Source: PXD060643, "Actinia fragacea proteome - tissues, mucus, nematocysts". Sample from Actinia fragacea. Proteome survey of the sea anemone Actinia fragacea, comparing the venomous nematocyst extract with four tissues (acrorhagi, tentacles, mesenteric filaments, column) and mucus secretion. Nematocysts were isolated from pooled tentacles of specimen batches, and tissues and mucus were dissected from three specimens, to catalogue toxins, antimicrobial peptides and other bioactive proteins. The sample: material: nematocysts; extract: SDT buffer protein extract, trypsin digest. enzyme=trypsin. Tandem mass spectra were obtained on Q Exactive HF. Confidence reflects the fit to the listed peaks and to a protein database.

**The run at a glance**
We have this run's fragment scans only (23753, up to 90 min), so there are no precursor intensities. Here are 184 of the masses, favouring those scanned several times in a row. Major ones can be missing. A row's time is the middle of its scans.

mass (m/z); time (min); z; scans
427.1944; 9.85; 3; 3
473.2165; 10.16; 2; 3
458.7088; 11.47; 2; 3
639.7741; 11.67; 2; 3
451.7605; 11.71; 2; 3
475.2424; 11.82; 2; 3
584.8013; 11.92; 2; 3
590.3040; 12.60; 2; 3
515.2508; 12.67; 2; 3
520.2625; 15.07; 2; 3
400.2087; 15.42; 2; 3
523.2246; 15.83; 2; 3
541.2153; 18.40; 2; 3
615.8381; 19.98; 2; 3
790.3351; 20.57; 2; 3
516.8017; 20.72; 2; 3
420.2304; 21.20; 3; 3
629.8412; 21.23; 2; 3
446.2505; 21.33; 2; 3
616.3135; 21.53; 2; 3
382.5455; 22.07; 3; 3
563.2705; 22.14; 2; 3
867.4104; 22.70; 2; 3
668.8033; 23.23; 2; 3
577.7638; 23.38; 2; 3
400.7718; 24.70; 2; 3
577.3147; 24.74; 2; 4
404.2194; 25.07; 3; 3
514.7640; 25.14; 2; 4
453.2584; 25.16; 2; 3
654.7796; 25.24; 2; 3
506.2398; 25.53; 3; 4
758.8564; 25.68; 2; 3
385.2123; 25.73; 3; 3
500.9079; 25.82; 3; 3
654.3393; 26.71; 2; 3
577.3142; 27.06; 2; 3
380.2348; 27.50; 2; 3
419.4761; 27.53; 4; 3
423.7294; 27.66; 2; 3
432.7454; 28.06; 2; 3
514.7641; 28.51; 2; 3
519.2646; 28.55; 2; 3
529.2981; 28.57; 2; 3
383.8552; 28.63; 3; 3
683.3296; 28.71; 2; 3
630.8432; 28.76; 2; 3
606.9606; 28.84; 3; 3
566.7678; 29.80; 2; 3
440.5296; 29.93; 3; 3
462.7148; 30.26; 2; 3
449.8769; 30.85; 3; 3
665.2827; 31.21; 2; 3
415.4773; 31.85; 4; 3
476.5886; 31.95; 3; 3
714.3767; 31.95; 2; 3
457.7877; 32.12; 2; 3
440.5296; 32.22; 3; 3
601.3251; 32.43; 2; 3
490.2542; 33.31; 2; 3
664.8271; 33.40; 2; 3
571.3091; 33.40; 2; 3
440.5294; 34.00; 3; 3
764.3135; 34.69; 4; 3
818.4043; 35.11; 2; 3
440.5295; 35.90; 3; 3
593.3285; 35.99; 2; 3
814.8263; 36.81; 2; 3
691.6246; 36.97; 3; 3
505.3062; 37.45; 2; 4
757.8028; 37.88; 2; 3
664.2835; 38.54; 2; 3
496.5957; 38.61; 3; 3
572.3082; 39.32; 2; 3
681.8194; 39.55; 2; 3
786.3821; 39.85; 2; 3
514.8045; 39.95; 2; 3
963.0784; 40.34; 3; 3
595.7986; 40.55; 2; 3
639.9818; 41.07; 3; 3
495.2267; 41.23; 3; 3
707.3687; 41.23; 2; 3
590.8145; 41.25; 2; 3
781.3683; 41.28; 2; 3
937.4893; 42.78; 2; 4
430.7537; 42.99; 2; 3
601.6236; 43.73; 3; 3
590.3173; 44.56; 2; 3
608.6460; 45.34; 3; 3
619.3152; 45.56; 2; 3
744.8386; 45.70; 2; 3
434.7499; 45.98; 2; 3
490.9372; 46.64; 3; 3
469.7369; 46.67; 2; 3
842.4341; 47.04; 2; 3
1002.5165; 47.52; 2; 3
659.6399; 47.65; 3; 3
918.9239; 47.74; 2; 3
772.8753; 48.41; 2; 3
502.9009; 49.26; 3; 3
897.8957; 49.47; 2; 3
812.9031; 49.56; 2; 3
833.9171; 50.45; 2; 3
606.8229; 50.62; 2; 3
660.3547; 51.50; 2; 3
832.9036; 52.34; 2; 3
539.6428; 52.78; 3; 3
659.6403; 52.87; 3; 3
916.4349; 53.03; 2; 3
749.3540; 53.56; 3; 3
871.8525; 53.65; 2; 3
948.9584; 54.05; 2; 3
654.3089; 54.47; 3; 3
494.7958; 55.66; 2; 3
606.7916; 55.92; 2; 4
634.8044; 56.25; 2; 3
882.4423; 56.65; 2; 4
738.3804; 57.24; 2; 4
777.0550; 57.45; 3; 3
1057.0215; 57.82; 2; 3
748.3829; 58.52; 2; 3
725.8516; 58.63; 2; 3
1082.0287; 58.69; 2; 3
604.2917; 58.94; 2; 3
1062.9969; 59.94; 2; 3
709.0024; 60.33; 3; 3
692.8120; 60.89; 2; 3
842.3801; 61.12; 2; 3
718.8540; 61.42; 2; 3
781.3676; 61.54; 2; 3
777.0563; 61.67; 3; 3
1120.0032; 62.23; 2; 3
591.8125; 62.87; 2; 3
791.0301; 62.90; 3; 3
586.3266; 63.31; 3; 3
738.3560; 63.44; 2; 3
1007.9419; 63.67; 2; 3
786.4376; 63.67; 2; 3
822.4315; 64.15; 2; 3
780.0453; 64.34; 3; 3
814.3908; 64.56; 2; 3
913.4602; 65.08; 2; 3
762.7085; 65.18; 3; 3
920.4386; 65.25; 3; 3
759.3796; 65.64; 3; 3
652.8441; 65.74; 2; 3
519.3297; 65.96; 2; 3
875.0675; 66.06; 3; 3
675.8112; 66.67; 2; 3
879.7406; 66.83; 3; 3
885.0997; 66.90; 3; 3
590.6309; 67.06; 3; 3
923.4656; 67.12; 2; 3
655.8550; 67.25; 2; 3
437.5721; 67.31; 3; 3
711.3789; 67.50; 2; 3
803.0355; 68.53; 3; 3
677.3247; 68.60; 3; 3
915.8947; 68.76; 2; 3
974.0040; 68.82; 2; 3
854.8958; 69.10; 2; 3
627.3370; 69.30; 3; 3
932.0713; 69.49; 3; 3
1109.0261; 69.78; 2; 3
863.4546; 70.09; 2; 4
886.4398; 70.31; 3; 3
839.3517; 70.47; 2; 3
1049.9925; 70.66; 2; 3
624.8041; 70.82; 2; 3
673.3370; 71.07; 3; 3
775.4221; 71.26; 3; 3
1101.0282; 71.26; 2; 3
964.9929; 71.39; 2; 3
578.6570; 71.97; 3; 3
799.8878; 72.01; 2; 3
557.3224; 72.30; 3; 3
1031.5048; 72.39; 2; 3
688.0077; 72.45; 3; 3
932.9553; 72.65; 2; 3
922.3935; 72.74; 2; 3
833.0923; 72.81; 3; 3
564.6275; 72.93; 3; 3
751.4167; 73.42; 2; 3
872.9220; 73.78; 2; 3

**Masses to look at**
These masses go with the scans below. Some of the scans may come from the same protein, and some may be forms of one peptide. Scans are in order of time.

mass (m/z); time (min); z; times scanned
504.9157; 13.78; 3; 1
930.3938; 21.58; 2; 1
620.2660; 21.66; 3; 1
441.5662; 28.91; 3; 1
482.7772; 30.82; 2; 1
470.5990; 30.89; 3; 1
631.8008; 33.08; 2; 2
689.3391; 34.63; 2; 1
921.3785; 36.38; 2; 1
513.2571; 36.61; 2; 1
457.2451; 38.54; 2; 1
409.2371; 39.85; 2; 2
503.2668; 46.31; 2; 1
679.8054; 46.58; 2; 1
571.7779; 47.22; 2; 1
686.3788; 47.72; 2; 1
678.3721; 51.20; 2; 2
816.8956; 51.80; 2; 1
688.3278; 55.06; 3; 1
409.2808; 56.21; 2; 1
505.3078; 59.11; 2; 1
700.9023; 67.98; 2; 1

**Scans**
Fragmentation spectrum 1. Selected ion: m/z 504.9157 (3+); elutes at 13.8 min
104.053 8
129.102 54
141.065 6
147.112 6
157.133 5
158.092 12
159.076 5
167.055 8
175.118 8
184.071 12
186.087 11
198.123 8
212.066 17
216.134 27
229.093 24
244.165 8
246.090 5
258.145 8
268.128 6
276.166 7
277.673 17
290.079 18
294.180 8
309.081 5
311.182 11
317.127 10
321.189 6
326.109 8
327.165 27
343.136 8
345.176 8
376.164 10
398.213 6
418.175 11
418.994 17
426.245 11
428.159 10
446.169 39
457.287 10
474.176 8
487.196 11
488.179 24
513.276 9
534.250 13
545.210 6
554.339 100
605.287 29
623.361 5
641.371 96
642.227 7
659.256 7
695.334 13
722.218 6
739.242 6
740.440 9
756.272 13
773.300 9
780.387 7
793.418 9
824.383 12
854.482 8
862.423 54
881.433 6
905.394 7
Fragment assignments: [(147.112, "y1"), (244.165, "y2"), (457.287, "y4"), (554.339, "y5"), (277.673, "y5²⁺"), (641.371, "y6"), (321.189, "y6²⁺"), (740.440, "y7"), (854.482, "y8"), (229.093, "b2"), (343.136, "b3"), (474.176, "b4"), (545.210, "b5"), (659.256, "b6"), (773.300, "b7"), (129.102, "y1-H2O"), (623.361, "y6-H2O"), (212.066, "b2-NH3"), (326.109, "b3-NH3"), (642.227, "b6-NH3"), (756.272, "b7-NH3"), (311.182, "internal-PGR"), (317.127, "internal-NMA"), (398.213, "internal-SPGR"), (104.053, "immonium M")]
Rank 1: NNNMANNVSPGRPK
Estimated probability: 99%
From: FERM domain-containing protein 5-like (LOC116294208, A0A6P8HMN5, Actinia tenebrosa)

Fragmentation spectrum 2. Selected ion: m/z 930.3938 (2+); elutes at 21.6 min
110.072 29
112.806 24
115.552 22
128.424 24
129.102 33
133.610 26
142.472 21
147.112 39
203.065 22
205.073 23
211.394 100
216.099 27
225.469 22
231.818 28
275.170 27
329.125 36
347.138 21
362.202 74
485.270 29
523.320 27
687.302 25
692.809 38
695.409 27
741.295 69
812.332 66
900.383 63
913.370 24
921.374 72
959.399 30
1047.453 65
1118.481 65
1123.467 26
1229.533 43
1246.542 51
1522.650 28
Fragment assignments: [(147.112, "y1"), (275.170, "y2"), (362.202, "y3"), (900.383, "y7"), (1047.453, "y8"), (1118.481, "y9"), (1246.542, "y10"), (347.138, "b3"), (741.295, "b6"), (812.332, "b7"), (959.399, "b8"), (129.102, "y1-H2O"), (329.125, "b3-H2O"), (921.374, "parent-NH3²⁺"), (216.099, "internal-SQ"), (110.072, "immonium H")]
Rank 1: C(+57.02)SVEHQAFYC(+57.02)SQSQK with an M+1 precursor
Estimated probability: 99%
From: FERM domain-containing protein 5-like (LOC116294208, A0A6P8HMN5, Actinia tenebrosa)

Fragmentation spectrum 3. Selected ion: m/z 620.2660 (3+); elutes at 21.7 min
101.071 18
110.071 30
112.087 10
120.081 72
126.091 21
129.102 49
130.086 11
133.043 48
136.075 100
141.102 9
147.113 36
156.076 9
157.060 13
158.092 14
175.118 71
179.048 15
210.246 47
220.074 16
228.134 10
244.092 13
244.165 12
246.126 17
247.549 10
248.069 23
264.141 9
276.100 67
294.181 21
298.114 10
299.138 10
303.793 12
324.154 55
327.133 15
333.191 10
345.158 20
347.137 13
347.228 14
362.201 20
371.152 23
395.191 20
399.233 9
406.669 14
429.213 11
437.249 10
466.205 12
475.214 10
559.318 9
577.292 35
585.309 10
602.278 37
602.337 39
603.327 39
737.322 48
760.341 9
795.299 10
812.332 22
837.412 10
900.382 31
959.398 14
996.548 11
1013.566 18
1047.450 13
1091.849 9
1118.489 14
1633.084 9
Fragment assignments: [(147.113, "y1"), (362.201, "y3"), (577.292, "y5"), (737.322, "y6"), (900.382, "y7"), (1047.450, "y8"), (1118.489, "y9"), (248.069, "b2"), (347.137, "b3"), (371.152, "b6²⁺"), (812.332, "b7"), (406.669, "b7²⁺"), (959.398, "b8"), (129.102, "y1-H2O"), (130.086, "y1-NH3"), (298.114, "b5-H2O²⁺"), (795.299, "b7-NH3"), (133.043, "a1"), (220.074, "a2"), (466.205, "internal-EHQA"), (101.071, "immonium Q"), (110.071, "immonium H"), (120.081, "immonium F"), (136.075, "immonium Y")]
Rank 1: C(+57.02)SVEHQAFYC(+57.02)SQSQK
Estimated probability: 99%
From: FERM domain-containing protein 5-like (LOC116294208, A0A6P8HMN5, Actinia tenebrosa)

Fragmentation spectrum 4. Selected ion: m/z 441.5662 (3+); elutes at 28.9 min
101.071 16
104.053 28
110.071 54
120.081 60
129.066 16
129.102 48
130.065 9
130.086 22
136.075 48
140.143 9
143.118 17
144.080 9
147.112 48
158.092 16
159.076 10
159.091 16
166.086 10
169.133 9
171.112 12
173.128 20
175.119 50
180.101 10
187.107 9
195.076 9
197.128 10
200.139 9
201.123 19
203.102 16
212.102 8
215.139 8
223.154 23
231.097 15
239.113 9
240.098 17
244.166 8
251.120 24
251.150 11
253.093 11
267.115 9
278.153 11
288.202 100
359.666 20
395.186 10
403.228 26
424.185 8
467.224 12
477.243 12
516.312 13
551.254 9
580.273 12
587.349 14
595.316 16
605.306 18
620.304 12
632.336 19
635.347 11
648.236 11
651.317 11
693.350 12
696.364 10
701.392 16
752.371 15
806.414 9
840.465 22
Fragment assignments: [(175.119, "y1"), (288.202, "y2"), (403.228, "y3"), (516.312, "y4"), (587.349, "y5"), (701.392, "y6"), (477.243, "y8²⁺"), (158.092, "y1-NH3"), (239.113, "b2-H2O"), (240.098, "b2-NH3"), (467.224, "b4-H2O"), (359.666, "b6-H2O²⁺"), (395.186, "b7-H2O²⁺"), (101.071, "a1"), (110.071, "immonium H")]
Rank 1: QQIDHNALDLR
Estimated probability: 99%
From: T-complex protein 11-like protein 1 (LOC116304231, A0A6P8IUB7, Actinia tenebrosa)

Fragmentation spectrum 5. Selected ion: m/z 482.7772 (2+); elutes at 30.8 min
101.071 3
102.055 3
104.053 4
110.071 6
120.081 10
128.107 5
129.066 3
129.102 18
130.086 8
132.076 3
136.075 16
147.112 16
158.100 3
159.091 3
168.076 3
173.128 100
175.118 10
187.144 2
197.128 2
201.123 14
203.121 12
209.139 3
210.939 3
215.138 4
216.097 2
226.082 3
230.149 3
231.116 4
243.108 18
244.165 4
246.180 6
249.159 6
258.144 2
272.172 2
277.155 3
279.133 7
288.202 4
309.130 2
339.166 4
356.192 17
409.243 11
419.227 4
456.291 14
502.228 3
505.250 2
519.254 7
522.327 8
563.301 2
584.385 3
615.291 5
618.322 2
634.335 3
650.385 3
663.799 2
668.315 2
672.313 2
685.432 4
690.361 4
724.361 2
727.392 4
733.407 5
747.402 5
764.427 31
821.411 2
Fragment assignments: [(147.112, "y1"), (246.180, "y2"), (409.243, "y3"), (522.327, "y4"), (650.385, "y5"), (764.427, "y6"), (201.123, "b2"), (129.102, "y1-H2O"), (130.086, "y1-NH3"), (747.402, "y6-NH3"), (173.128, "a2"), (243.108, "internal-NQ"), (249.159, "internal-LY-CO"), (277.155, "internal-LY"), (356.192, "internal-INQ"), (519.254, "internal-NQLY"), (101.071, "immonium Q"), (136.075, "immonium Y")]
Rank 1: SINQLYVK
Estimated probability: 99%
From: ATP-dependent Clp protease proteolytic subunit (LOC116299138, A0A6P8I8R2, Actinia tenebrosa)

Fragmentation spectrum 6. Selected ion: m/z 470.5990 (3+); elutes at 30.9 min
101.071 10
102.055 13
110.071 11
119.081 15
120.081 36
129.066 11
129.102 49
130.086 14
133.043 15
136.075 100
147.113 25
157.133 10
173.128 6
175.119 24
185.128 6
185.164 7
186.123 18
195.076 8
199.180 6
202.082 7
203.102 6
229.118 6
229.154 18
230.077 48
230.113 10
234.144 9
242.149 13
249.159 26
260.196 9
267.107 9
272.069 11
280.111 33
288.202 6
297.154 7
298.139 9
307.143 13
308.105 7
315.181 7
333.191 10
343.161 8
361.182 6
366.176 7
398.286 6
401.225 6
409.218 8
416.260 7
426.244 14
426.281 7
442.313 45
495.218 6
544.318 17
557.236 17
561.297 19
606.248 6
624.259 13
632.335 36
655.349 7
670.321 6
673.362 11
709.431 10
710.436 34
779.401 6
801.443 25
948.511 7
Fragment assignments: [(147.113, "y1"), (234.144, "y2"), (801.443, "y8"), (401.225, "y8²⁺"), (948.511, "y9"), (632.335, "b12²⁺"), (129.102, "y1-H2O"), (130.086, "y1-NH3"), (249.159, "a2"), (297.154, "internal-PAQ"), (333.191, "internal-GKF"), (101.071, "immonium Q"), (120.081, "immonium F"), (136.075, "immonium Y")]
Rank 1: YLGKFPAQTAVSK
Estimated probability: 90%
From: Uncharacterized protein LOC116306860 (LOC116306860, A0A6P8J081, Actinia tenebrosa)

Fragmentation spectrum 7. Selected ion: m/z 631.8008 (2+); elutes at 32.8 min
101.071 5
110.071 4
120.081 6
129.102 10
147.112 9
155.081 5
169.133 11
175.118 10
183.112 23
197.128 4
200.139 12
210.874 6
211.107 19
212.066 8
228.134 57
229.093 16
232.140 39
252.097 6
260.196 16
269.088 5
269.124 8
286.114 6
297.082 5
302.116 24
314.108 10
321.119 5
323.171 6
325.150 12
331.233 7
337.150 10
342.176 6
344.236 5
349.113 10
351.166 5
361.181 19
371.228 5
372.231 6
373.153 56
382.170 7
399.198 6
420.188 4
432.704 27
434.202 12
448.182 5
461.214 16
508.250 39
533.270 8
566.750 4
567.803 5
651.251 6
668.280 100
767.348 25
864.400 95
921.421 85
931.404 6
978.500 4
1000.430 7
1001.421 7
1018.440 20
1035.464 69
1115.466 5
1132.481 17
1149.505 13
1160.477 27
Fragment assignments: [(175.118, "y1"), (232.140, "y2"), (361.181, "y3"), (508.250, "y4"), (668.280, "y5"), (767.348, "y6"), (864.400, "y7"), (432.704, "y7²⁺"), (921.421, "y8"), (461.214, "y8²⁺"), (1035.464, "y9"), (1149.505, "y10"), (228.134, "b2"), (342.176, "b3"), (399.198, "b4"), (651.251, "y5-NH3"), (1018.440, "y9-NH3"), (1132.481, "y10-NH3"), (211.107, "b2-NH3"), (325.150, "b3-NH3"), (382.170, "b4-NH3"), (200.139, "a2"), (155.081, "internal-GP"), (169.133, "internal-PV-CO"), (197.128, "internal-PV"), (229.093, "internal-NN"), (269.124, "internal-NGP"), (286.114, "internal-NNG"), (120.081, "immonium F")]
Rank 1: LNNGPVC(+57.02)FEGR
Estimated probability: 75%

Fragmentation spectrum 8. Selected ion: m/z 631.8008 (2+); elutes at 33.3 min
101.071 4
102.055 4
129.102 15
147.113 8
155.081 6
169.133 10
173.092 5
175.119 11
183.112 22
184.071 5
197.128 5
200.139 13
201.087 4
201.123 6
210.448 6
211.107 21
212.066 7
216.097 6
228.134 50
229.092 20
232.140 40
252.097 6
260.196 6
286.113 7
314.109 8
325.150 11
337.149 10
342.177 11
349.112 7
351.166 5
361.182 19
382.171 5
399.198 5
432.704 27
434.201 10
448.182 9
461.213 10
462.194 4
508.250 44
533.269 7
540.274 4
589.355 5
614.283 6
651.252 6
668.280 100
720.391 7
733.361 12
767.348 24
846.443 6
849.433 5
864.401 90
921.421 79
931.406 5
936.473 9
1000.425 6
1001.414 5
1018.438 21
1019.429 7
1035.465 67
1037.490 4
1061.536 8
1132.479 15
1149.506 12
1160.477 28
Fragment assignments: [(175.119, "y1"), (232.140, "y2"), (361.182, "y3"), (508.250, "y4"), (668.280, "y5"), (767.348, "y6"), (864.401, "y7"), (432.704, "y7²⁺"), (921.421, "y8"), (461.213, "y8²⁺"), (1035.465, "y9"), (1149.506, "y10"), (228.134, "b2"), (342.177, "b3"), (399.198, "b4"), (651.252, "y5-NH3"), (1018.438, "y9-NH3"), (1132.479, "y10-NH3"), (211.107, "b2-NH3"), (325.150, "b3-NH3"), (382.171, "b4-NH3"), (200.139, "a2"), (155.081, "internal-GP"), (169.133, "internal-PV-CO"), (197.128, "internal-PV"), (229.092, "internal-NN"), (286.113, "internal-NNG"), (102.055, "immonium E")]
Rank 1: LNNGPVC(+57.02)FEGR
Estimated probability: 75%

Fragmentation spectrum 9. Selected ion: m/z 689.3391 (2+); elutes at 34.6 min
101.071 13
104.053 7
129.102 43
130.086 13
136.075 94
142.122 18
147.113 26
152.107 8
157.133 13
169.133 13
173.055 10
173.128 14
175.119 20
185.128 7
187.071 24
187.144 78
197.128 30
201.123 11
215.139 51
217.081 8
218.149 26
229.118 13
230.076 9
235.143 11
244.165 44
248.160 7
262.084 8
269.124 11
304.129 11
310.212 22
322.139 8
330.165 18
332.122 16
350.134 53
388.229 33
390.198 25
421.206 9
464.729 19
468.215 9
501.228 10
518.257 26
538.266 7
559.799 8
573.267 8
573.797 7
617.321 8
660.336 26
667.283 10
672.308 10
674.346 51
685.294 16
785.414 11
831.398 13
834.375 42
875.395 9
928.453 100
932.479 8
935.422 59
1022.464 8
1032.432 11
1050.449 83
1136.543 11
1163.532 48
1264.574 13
Fragment assignments: [(147.113, "y1"), (218.149, "y2"), (390.198, "y4"), (518.257, "y5"), (617.321, "y6"), (674.346, "y7"), (834.375, "y8"), (935.422, "y9"), (468.215, "y9²⁺"), (1050.449, "y10"), (1163.532, "y11"), (1264.574, "y12"), (215.139, "b2"), (129.102, "y1-H2O"), (130.086, "y1-NH3"), (201.123, "y2-NH3"), (501.228, "y5-NH3"), (1032.432, "y10-H2O"), (573.267, "y11-H2O²⁺"), (197.128, "b2-H2O"), (310.212, "b3-H2O"), (187.144, "a2"), (173.055, "internal-GD"), (217.081, "internal-DT"), (229.118, "internal-LD"), (262.084, "internal-TC(+57.02)"), (330.165, "internal-TLD"), (101.071, "immonium Q")]
Rank 1: LTLDTC(+57.02)GVQGDAK
Estimated probability: 99%
From: Fermitin family homolog 2-like (LOC116308957, A0A6P8JGB6, Actinia tenebrosa)
Probably co-isolated: EGYVPGNPSTMPK, 2+, precursor 688.83. Ions: b2 187.071, y2 244.165, b3 350.134, y6 660.336, y8 831.398, y9 928.453

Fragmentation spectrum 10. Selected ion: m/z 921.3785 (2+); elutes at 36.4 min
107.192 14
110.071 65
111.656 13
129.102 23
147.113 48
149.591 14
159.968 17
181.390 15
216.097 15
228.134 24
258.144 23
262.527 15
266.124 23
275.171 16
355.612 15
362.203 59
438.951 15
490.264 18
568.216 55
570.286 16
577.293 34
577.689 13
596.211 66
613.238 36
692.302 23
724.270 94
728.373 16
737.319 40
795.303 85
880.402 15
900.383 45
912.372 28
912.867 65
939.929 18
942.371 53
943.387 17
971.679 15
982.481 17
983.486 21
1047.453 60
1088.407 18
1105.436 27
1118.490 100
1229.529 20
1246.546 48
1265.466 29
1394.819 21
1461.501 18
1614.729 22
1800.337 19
Compared with scan 3, the neutral mass is about 17.03 Da lighter. Recurring here: scan 3's y1, y3, y5, y6, y7, y8 and y9. Shifted by that mass: that scan's b7 to 795.303, b8 to 942.371.
Fragment assignments: [(147.113, "y1"), (275.171, "y2"), (362.203, "y3"), (490.264, "y4"), (577.293, "y5"), (737.319, "y6"), (900.383, "y7"), (1047.453, "y8"), (1118.490, "y9"), (1246.546, "y10"), (692.302, "y11²⁺"), (596.211, "b5"), (724.270, "b6"), (795.303, "b7"), (942.371, "b8"), (1105.436, "b9"), (1265.466, "b10"), (129.102, "y1-H2O"), (258.144, "y2-NH3"), (1229.529, "y10-NH3"), (1088.407, "b9-NH3"), (568.216, "a5"), (912.372, "parent-H2O²⁺"), (912.867, "parent-NH3²⁺"), (216.097, "internal-SQ"), (266.124, "internal-HQ"), (110.071, "immonium H")]
Rank 1: C(+39.99)SVEHQAFYC(+57.02)SQSQK
Estimated probability: 70%
From: FERM domain-containing protein 5-like (LOC116294208, A0A6P8HMN5, Actinia tenebrosa), if the peptide is right

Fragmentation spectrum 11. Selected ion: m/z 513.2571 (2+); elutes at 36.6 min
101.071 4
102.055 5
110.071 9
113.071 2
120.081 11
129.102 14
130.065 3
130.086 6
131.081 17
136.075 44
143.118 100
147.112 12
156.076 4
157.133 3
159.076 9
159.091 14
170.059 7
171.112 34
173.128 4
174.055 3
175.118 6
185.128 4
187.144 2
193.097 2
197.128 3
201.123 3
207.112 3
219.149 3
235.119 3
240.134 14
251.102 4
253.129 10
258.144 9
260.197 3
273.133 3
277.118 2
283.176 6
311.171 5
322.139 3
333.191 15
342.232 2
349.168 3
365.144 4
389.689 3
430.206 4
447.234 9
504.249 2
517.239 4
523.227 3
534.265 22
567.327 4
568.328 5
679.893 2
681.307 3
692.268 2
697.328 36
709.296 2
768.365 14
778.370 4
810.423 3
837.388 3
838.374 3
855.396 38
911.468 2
Fragment assignments: [(147.112, "y1"), (333.191, "y2"), (447.234, "y3"), (534.265, "y4"), (697.328, "y5"), (349.168, "y5²⁺"), (768.365, "y6"), (855.396, "y7"), (171.112, "b2"), (258.144, "b3"), (129.102, "y1-H2O"), (130.086, "y1-NH3"), (430.206, "y3-NH3"), (517.239, "y4-NH3"), (837.388, "y7-H2O"), (838.374, "y7-NH3"), (240.134, "b3-H2O"), (311.171, "b4-H2O"), (143.118, "a2"), (504.249, "parent-H2O²⁺"), (131.081, "internal-SA-CO"), (159.076, "internal-SA"), (173.128, "internal-LS-CO"), (201.123, "internal-LS"), (251.102, "internal-YS"), (322.139, "internal-SAY"), (365.144, "internal-YSN"), (136.075, "immonium Y"), (159.091, "immonium W")]
Rank 1: GLSAYSNWK
Estimated probability: 99%
From: Collagen triple helix repeat-containing protein 1-like (LOC116288193, A0A6P8H5V9, Actinia tenebrosa)

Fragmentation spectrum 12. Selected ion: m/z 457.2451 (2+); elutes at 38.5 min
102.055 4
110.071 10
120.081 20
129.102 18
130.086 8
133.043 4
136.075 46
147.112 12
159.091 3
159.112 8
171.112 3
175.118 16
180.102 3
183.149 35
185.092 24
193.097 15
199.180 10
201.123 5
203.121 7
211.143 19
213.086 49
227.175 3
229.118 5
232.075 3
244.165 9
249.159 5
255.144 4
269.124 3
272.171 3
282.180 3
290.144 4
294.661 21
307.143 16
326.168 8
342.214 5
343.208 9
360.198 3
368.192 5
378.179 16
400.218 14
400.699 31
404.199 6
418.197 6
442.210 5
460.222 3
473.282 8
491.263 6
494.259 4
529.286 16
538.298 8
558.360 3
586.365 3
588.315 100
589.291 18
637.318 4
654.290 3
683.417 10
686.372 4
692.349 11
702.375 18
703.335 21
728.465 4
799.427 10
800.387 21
Fragment assignments: [(147.112, "y1"), (307.143, "y2"), (378.179, "y3"), (491.263, "y4"), (588.315, "y5"), (294.661, "y5²⁺"), (703.335, "y6"), (800.387, "y7"), (400.699, "y7²⁺"), (211.143, "b2"), (326.168, "b3"), (129.102, "y1-H2O"), (130.086, "y1-NH3"), (183.149, "a2"), (185.092, "internal-PD-CO"), (213.086, "internal-PD"), (232.075, "internal-AC(+57.02)"), (282.180, "internal-PLA"), (442.210, "internal-PLAC(+57.02)"), (494.259, "internal-PDPLA"), (654.290, "internal-PDPLAC(+57.02)"), (133.043, "immonium C(cam)")]
Rank 1: LPDPLAC(+57.02)K
Estimated probability: 99%
From: FERM domain-containing protein 5-like (LOC116294208, A0A6P8HMN5, Actinia tenebrosa)

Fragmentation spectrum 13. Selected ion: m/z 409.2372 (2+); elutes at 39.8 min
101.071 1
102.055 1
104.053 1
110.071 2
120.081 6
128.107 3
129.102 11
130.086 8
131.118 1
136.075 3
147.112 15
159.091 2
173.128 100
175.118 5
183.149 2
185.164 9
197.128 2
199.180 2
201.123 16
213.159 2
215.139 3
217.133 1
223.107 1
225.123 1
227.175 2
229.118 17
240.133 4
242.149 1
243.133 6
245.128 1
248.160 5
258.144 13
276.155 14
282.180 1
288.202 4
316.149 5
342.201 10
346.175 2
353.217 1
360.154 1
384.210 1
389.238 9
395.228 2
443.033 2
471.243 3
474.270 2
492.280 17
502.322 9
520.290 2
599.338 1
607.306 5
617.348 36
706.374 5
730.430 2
Fragment assignments: [(147.112, "y1"), (276.155, "y2"), (389.238, "y3"), (502.322, "y4"), (617.348, "y5"), (730.430, "y6"), (201.123, "b2"), (316.149, "b3"), (129.102, "y1-H2O"), (130.086, "y1-NH3"), (258.144, "y2-H2O"), (599.338, "y5-H2O"), (173.128, "a2"), (199.180, "internal-LL-CO"), (215.139, "internal-LE-CO"), (225.123, "internal-LE-H2O"), (227.175, "internal-LL"), (229.118, "internal-LD"), (243.133, "internal-LE"), (342.201, "internal-LDL"), (471.243, "internal-DLLE"), (102.055, "immonium E")]
Rank 1: SLDLLEK
Estimated probability: 99%
From: FERM domain-containing protein 5-like (LOC116294208, A0A6P8HMN5, Actinia tenebrosa)
Probably co-isolated: IVDPFTK, 2+, precursor 410.24. Ions: b2 213.159, y2 248.160, y3 395.228, y4 492.280, y5 607.306, y6 706.374

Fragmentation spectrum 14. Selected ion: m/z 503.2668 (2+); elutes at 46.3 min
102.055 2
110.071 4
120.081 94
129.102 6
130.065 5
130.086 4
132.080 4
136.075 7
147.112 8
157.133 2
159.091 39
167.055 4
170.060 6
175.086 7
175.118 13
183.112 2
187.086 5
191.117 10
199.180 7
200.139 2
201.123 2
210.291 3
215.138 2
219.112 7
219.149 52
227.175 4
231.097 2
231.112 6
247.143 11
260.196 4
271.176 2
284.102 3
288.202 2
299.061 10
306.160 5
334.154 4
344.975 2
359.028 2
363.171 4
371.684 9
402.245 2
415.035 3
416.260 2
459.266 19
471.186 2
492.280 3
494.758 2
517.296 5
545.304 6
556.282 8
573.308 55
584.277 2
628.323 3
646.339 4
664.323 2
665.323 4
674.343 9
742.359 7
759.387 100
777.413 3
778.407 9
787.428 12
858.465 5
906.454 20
Fragment assignments: [(175.118, "y1"), (288.202, "y2"), (402.245, "y3"), (459.266, "y4"), (573.308, "y5"), (759.387, "y6"), (906.454, "y7"), (247.143, "b2"), (271.176, "y2-NH3"), (556.282, "y5-NH3"), (742.359, "y6-NH3"), (371.684, "y6-NH3²⁺"), (219.149, "a2"), (306.160, "internal-FW-CO"), (334.154, "internal-FW"), (120.081, "immonium F"), (159.091, "immonium W")]
Rank 1: VFWNGNLR
Estimated probability: 99%
From: Collagen triple helix repeat-containing protein 1-like (LOC116288193, A0A6P8H5V9, Actinia tenebrosa)

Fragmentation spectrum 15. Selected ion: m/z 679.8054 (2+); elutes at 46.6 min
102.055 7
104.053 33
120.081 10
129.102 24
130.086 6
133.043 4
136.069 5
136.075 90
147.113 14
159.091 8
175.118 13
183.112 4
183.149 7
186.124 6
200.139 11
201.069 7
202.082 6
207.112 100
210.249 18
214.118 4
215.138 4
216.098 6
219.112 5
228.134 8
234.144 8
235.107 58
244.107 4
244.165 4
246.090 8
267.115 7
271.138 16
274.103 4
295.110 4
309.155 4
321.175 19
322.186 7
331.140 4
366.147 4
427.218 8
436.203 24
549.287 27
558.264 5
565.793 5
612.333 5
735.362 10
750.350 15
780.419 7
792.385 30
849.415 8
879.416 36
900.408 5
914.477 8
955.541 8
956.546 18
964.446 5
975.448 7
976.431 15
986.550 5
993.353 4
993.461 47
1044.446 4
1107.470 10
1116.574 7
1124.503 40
Fragment assignments: [(147.113, "y1"), (234.144, "y2"), (321.175, "y3"), (436.203, "y4"), (549.287, "y5"), (735.362, "y6"), (792.385, "y7"), (879.416, "y8"), (993.461, "y9"), (1124.503, "y10"), (235.107, "b2"), (366.147, "b3"), (129.102, "y1-H2O"), (130.086, "y1-NH3"), (975.448, "y9-H2O"), (976.431, "y9-NH3"), (207.112, "a2"), (202.082, "internal-NS"), (244.107, "internal-GW"), (246.090, "internal-MN"), (267.115, "internal-YM-CO"), (295.110, "internal-YM"), (331.140, "internal-SGW"), (104.053, "immonium M"), (136.075, "immonium Y"), (159.091, "immonium W")]
Rank 1: AYMNSGWLDSSK
Estimated probability: 99%
From: Fermitin family homolog 2-like (LOC116308957, A0A6P8JGB6, Actinia tenebrosa)

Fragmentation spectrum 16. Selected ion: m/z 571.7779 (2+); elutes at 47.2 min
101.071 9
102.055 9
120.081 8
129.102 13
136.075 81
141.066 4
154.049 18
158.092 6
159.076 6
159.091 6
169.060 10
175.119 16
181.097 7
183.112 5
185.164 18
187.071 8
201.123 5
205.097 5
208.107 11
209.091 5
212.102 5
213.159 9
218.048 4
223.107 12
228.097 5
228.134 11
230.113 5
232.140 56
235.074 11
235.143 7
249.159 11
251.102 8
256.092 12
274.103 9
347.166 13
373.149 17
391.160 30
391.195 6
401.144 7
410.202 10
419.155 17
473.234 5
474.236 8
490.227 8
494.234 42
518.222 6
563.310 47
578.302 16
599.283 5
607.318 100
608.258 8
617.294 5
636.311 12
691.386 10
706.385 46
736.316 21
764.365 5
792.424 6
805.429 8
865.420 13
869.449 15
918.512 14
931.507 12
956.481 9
Fragment assignments: [(175.119, "y1"), (232.140, "y2"), (347.166, "y3"), (494.234, "y4"), (607.318, "y5"), (706.385, "y6"), (869.449, "y7"), (956.481, "y8"), (187.071, "b2"), (274.103, "b3"), (158.092, "y1-NH3"), (169.060, "b2-H2O"), (256.092, "b3-H2O"), (419.155, "b4-H2O"), (518.222, "b5-H2O"), (102.055, "a1"), (159.076, "a2"), (185.164, "internal-VL-CO"), (213.159, "internal-VL"), (223.107, "internal-SY-CO"), (251.102, "internal-SY"), (120.081, "immonium F"), (136.075, "immonium Y")]
Rank 1: EGSYVLFDGR
Estimated probability: 99%
From: Uncharacterized protein LOC116295210 (LOC116295210, A0A6P8HR35, Actinia tenebrosa)
Probably co-isolated: QPLNINAAFR, 2+, precursor 572.32. Ions: y5 578.302, y6 691.386, y7 805.429, y8 918.512

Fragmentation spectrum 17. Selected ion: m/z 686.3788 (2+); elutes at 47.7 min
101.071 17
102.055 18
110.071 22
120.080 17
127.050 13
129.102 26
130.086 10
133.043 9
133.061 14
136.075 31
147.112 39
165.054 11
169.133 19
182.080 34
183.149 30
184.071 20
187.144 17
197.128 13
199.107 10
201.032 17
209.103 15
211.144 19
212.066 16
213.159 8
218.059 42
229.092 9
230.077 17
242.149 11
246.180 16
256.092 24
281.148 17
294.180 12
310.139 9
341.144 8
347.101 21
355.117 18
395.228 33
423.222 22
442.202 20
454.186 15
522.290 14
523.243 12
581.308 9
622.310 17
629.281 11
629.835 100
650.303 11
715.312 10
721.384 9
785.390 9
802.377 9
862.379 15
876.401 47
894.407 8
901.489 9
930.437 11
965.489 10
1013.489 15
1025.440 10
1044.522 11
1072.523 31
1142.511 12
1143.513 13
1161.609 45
Fragment assignments: [(147.112, "y1"), (246.180, "y2"), (965.489, "y8"), (1161.609, "y10"), (581.308, "y10²⁺"), (629.835, "y11²⁺"), (211.144, "b2"), (129.102, "y1-H2O"), (130.086, "y1-NH3"), (183.149, "a2"), (294.180, "internal-PPV"), (101.071, "immonium Q"), (102.055, "immonium E"), (136.075, "immonium Y")]
Rank 1: IPPVQEAVYEVK
Estimated probability: 90%
From: E3 ubiquitin-protein ligase TRIM71-like (LOC116299434, A0A6P8I5U9, Actinia tenebrosa)
Probably co-isolated: GC(+57.02)EYFSWHATN, 2+, precursor 686.27. Ions: y1 133.061, b2 218.059, b3 347.101, y4 442.202, y6 715.312, y7 862.379, y8 1025.440

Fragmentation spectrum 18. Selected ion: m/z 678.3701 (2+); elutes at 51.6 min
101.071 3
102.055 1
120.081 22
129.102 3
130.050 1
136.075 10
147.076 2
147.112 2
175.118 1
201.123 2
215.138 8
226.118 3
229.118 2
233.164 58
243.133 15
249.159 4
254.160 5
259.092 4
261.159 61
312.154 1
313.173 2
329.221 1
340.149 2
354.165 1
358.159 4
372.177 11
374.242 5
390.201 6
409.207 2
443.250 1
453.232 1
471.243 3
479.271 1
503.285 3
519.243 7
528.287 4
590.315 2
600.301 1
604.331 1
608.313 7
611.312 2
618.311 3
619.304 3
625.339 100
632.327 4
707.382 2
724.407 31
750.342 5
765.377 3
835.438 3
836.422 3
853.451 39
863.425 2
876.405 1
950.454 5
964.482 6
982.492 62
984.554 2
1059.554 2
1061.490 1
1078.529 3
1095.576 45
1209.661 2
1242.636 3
Fragment assignments: [(147.076, "y1"), (528.287, "y4"), (625.339, "y5"), (313.173, "y5²⁺"), (724.407, "y6"), (853.451, "y7"), (982.492, "y8"), (1095.576, "y9"), (1242.636, "y10"), (261.159, "b2"), (374.242, "b3"), (503.285, "b4"), (632.327, "b5"), (984.554, "b8"), (1209.661, "b10"), (130.050, "y1-NH3"), (608.313, "y5-NH3"), (707.382, "y6-NH3"), (835.438, "y7-H2O"), (836.422, "y7-NH3"), (964.482, "y8-H2O"), (233.164, "a2"), (604.331, "a5"), (201.123, "internal-EV-CO"), (215.138, "internal-IE-CO"), (226.118, "internal-PQ"), (229.118, "internal-EV"), (243.133, "internal-IE"), (254.160, "internal-PR"), (259.092, "internal-EE"), (340.149, "internal-EEV-H2O"), (354.165, "internal-IEE-H2O"), (358.159, "internal-EEV"), (372.177, "internal-IEE"), (390.201, "internal-FIE"), (471.243, "internal-IEEV"), (479.271, "internal-PRPQ"), (519.243, "internal-FIEE"), (101.071, "immonium Q"), (102.055, "immonium E"), (120.081, "immonium F")]
Rank 1: LFIEEVPRPQQ
Estimated probability: 99%
From: Collagen triple helix repeat-containing protein 1-like (LOC116288193, A0A6P8H5V9, Actinia tenebrosa)

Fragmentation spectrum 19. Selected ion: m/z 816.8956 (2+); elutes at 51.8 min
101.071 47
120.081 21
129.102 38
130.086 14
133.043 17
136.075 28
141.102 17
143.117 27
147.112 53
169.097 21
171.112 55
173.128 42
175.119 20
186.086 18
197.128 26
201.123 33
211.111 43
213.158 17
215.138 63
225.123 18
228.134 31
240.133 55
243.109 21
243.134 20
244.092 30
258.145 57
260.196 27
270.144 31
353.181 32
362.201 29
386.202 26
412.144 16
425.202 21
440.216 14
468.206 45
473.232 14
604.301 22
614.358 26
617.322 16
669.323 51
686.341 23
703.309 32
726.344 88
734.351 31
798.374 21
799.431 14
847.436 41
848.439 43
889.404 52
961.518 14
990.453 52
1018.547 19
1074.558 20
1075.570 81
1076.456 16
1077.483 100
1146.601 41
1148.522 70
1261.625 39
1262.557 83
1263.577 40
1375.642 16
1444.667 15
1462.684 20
Fragment assignments: [(147.112, "y1"), (425.202, "y3"), (669.323, "y5"), (726.344, "y6"), (889.404, "y7"), (990.453, "y8"), (1077.483, "y9"), (1148.522, "y10"), (1262.557, "y11"), (1375.642, "y12"), (1462.684, "y13"), (171.112, "b2"), (258.145, "b3"), (129.102, "y1-H2O"), (130.086, "y1-NH3"), (1444.667, "y13-H2O"), (240.133, "b3-H2O"), (143.117, "a2"), (173.128, "internal-SL-CO"), (186.086, "internal-NA"), (201.123, "internal-SL"), (228.134, "internal-LN"), (386.202, "internal-ASLN"), (120.081, "immonium F"), (136.075, "immonium Y")]
Rank 1: VASLNASTYGPFYDK
Estimated probability: 99%
From: T-complex protein 11-like protein 1 (LOC116304231, A0A6P8IUB7, Actinia tenebrosa)

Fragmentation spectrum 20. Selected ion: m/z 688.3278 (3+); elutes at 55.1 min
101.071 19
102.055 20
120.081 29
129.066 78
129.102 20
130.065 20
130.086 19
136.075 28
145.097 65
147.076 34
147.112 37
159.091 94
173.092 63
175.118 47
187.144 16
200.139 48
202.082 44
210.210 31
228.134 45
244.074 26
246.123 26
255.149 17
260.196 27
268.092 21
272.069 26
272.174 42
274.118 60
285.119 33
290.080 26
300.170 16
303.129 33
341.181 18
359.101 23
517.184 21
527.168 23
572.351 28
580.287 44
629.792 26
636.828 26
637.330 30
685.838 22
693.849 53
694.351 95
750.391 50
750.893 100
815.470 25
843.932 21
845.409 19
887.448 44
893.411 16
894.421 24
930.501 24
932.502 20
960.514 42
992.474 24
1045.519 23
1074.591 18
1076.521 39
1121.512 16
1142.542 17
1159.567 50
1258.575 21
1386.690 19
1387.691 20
Fragment assignments: [(175.118, "y1"), (572.351, "y5"), (815.470, "y7"), (930.501, "y8"), (1045.519, "y9"), (1159.567, "y10"), (580.287, "y10²⁺"), (636.828, "y11²⁺"), (1386.690, "y12"), (693.849, "y12²⁺"), (750.391, "y13²⁺"), (290.080, "b2"), (1142.542, "y10-NH3"), (272.069, "b2-H2O"), (359.101, "b3-H2O"), (102.055, "a1"), (159.091, "immonium W"), (637.330, "y11²⁺ 13C"), (694.351, "y12²⁺ 13C"), (750.893, "y13²⁺ 13C"), (1387.691, "y12 13C")]
Rank 1: EC(+57.02)SWININDDKDNGLIR with an M+1 precursor
Estimated probability: 98%
From: Collagen triple helix repeat-containing protein 1-like (LOC116288193, A0A6P8H5V9, Actinia tenebrosa)

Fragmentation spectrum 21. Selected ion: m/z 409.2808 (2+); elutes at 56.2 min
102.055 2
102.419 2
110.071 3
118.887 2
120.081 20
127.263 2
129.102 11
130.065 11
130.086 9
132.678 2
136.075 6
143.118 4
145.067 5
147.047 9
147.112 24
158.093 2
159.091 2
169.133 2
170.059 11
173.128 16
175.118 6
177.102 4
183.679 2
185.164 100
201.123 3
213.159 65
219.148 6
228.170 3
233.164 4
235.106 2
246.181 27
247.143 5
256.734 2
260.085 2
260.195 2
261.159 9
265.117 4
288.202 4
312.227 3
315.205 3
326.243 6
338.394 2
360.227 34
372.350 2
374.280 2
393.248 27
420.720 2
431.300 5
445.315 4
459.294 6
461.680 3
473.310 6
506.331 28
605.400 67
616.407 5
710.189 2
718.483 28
Fragment assignments: [(147.112, "y1"), (246.181, "y2"), (393.248, "y3"), (506.331, "y4"), (605.400, "y5"), (718.483, "y6"), (213.159, "b2"), (312.227, "b3"), (129.102, "y1-H2O"), (130.086, "y1-NH3"), (228.170, "y2-H2O"), (185.164, "a2"), (219.148, "internal-FV-CO"), (233.164, "internal-LF-CO"), (247.143, "internal-FV"), (261.159, "internal-LF"), (326.243, "internal-LVL"), (360.227, "internal-VLF"), (459.294, "internal-VLFV"), (473.310, "internal-LVLF"), (120.081, "immonium F")]
Rank 1: VLVLFVK
Estimated probability: 99%
From: Uncharacterized protein LOC116295210 (LOC116295210, A0A6P8HR35, Actinia tenebrosa)

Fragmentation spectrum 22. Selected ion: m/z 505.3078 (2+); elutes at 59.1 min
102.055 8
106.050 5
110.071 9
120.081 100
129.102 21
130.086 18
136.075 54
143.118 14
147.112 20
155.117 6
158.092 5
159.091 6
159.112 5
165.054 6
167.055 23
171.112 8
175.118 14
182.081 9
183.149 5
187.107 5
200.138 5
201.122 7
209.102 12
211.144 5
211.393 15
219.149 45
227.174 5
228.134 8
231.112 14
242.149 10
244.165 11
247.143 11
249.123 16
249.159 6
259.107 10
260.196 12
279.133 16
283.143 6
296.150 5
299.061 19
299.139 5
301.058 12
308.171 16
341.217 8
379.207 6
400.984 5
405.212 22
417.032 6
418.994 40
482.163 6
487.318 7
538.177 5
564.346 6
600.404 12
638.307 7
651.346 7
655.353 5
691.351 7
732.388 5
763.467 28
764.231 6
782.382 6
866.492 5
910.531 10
Fragment assignments: [(147.112, "y1"), (260.196, "y2"), (487.318, "y4"), (244.165, "y4²⁺"), (600.404, "y5"), (763.467, "y6"), (910.531, "y7"), (247.143, "b2"), (651.346, "b5"), (129.102, "y1-H2O"), (130.086, "y1-NH3"), (219.149, "a2"), (200.138, "internal-QV-CO"), (228.134, "internal-QV"), (242.149, "internal-IQ"), (341.217, "internal-IQV"), (405.212, "internal-YIQ"), (120.081, "immonium F"), (136.075, "immonium Y")]
Rank 1: VFYIQVLK
Estimated probability: 99%
From: FERM domain-containing protein 5-like (LOC116294208, A0A6P8HMN5, Actinia tenebrosa)

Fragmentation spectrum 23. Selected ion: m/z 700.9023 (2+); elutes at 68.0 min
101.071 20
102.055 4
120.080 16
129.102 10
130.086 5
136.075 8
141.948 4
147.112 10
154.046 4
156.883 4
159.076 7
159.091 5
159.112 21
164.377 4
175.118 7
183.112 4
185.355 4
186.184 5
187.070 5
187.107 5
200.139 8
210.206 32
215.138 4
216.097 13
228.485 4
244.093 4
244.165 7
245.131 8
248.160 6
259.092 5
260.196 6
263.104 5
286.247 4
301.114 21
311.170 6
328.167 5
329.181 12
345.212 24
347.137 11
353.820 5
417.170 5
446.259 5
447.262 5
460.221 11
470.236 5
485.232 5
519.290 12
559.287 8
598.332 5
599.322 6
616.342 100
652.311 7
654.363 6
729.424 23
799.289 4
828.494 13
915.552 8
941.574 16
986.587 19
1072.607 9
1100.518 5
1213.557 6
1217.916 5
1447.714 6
Fragment assignments: [(147.112, "y1"), (519.290, "y4"), (616.342, "y5"), (729.424, "y6"), (828.494, "y7"), (941.574, "y8"), (1072.607, "y9"), (329.181, "b3"), (460.221, "b4"), (129.102, "y1-H2O"), (130.086, "y1-NH3"), (599.322, "y5-NH3"), (183.112, "b2-H2O"), (311.170, "b3-H2O"), (654.363, "b6-H2O"), (347.137, "internal-SQM"), (470.236, "internal-PPFQ"), (101.071, "immonium Q"), (120.080, "immonium F")]
Rank 1: ISQMLVLPPFQK
Estimated probability: 99%
From: Histone acetyltransferase type B catalytic subunit (LOC116290066, A0A6P8HCX0, Actinia tenebrosa)

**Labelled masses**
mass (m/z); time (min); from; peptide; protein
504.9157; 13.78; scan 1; NNNMANNVSPGRPK; FERM domain-containing protein 5-like (A0A6P8HMN5)
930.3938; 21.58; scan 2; C(+57.02)SVEHQAFYC(+57.02)SQSQK with an M+1 precursor; FERM domain-containing protein 5-like (A0A6P8HMN5)
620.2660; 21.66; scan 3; C(+57.02)SVEHQAFYC(+57.02)SQSQK; FERM domain-containing protein 5-like (A0A6P8HMN5)
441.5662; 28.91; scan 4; QQIDHNALDLR; T-complex protein 11-like protein 1 (A0A6P8IUB7)
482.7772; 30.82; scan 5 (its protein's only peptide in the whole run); SINQLYVK; ATP-dependent Clp protease proteolytic subunit (A0A6P8I8R2) (rests on one peptide)
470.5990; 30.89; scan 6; YLGKFPAQTAVSK; Uncharacterized protein LOC116306860 (A0A6P8J081)
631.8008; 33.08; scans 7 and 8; LNNGPVC(+57.02)FEGR (uncertain); -
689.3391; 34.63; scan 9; LTLDTC(+57.02)GVQGDAK; Fermitin family homolog 2-like (A0A6P8JGB6)
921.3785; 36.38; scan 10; C(+39.99)SVEHQAFYC(+57.02)SQSQK (uncertain); FERM domain-containing protein 5-like (A0A6P8HMN5), if the peptide is right
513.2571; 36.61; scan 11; GLSAYSNWK; Collagen triple helix repeat-containing protein 1-like (A0A6P8H5V9)
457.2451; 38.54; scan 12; LPDPLAC(+57.02)K; FERM domain-containing protein 5-like (A0A6P8HMN5)
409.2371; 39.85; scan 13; SLDLLEK; FERM domain-containing protein 5-like (A0A6P8HMN5)
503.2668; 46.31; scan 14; VFWNGNLR; Collagen triple helix repeat-containing protein 1-like (A0A6P8H5V9)
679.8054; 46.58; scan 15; AYMNSGWLDSSK; Fermitin family homolog 2-like (A0A6P8JGB6)
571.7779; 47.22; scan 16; EGSYVLFDGR; Uncharacterized protein LOC116295210 (A0A6P8HR35)
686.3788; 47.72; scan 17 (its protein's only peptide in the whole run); IPPVQEAVYEVK; E3 ubiquitin-protein ligase TRIM71-like (A0A6P8I5U9) (rests on one peptide)
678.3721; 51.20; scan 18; LFIEEVPRPQQ; Collagen triple helix repeat-containing protein 1-like (A0A6P8H5V9)
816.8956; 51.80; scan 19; VASLNASTYGPFYDK; T-complex protein 11-like protein 1 (A0A6P8IUB7)
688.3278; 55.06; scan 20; EC(+57.02)SWININDDKDNGLIR with an M+1 precursor; Collagen triple helix repeat-containing protein 1-like (A0A6P8H5V9)
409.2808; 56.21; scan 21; VLVLFVK; Uncharacterized protein LOC116295210 (A0A6P8HR35)
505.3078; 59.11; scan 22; VFYIQVLK; FERM domain-containing protein 5-like (A0A6P8HMN5)
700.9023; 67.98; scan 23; ISQMLVLPPFQK; Histone acetyltransferase type B catalytic subunit (A0A6P8HCX0)

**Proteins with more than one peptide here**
- Scans 1, 2, 3, 12, 13 and 22: 5 peptides of FERM domain-containing protein 5-like (LOC116294208, A0A6P8HMN5, Actinia tenebrosa). These scans cover residues 46-52, 252-259, 270-277, 282-296 and 426-439 of its 505 residues. Scan 10 may belong here too.
- Scans 4 and 19: 2 peptides of T-complex protein 11-like protein 1 (LOC116304231, A0A6P8IUB7, Actinia tenebrosa). These scans cover residues 117-127 and 459-473 of its 479 residues.
- Scans 9 and 15: 2 peptides of Fermitin family homolog 2-like (LOC116308957, A0A6P8JGB6, Actinia tenebrosa). These scans cover residues 70-82 and 256-267 of its 684 residues.
- Scans 11, 14, 18 and 20: 4 peptides of Collagen triple helix repeat-containing protein 1-like (LOC116288193, A0A6P8H5V9, Actinia tenebrosa). These scans cover residues 116-141, 156-163 and 249-259 of its 259 residues.
- Scans 16 and 21: 2 peptides of Uncharacterized protein LOC116295210 (LOC116295210, A0A6P8HR35, Actinia tenebrosa). These scans cover residues 4-10 and 76-85 of its 165 residues.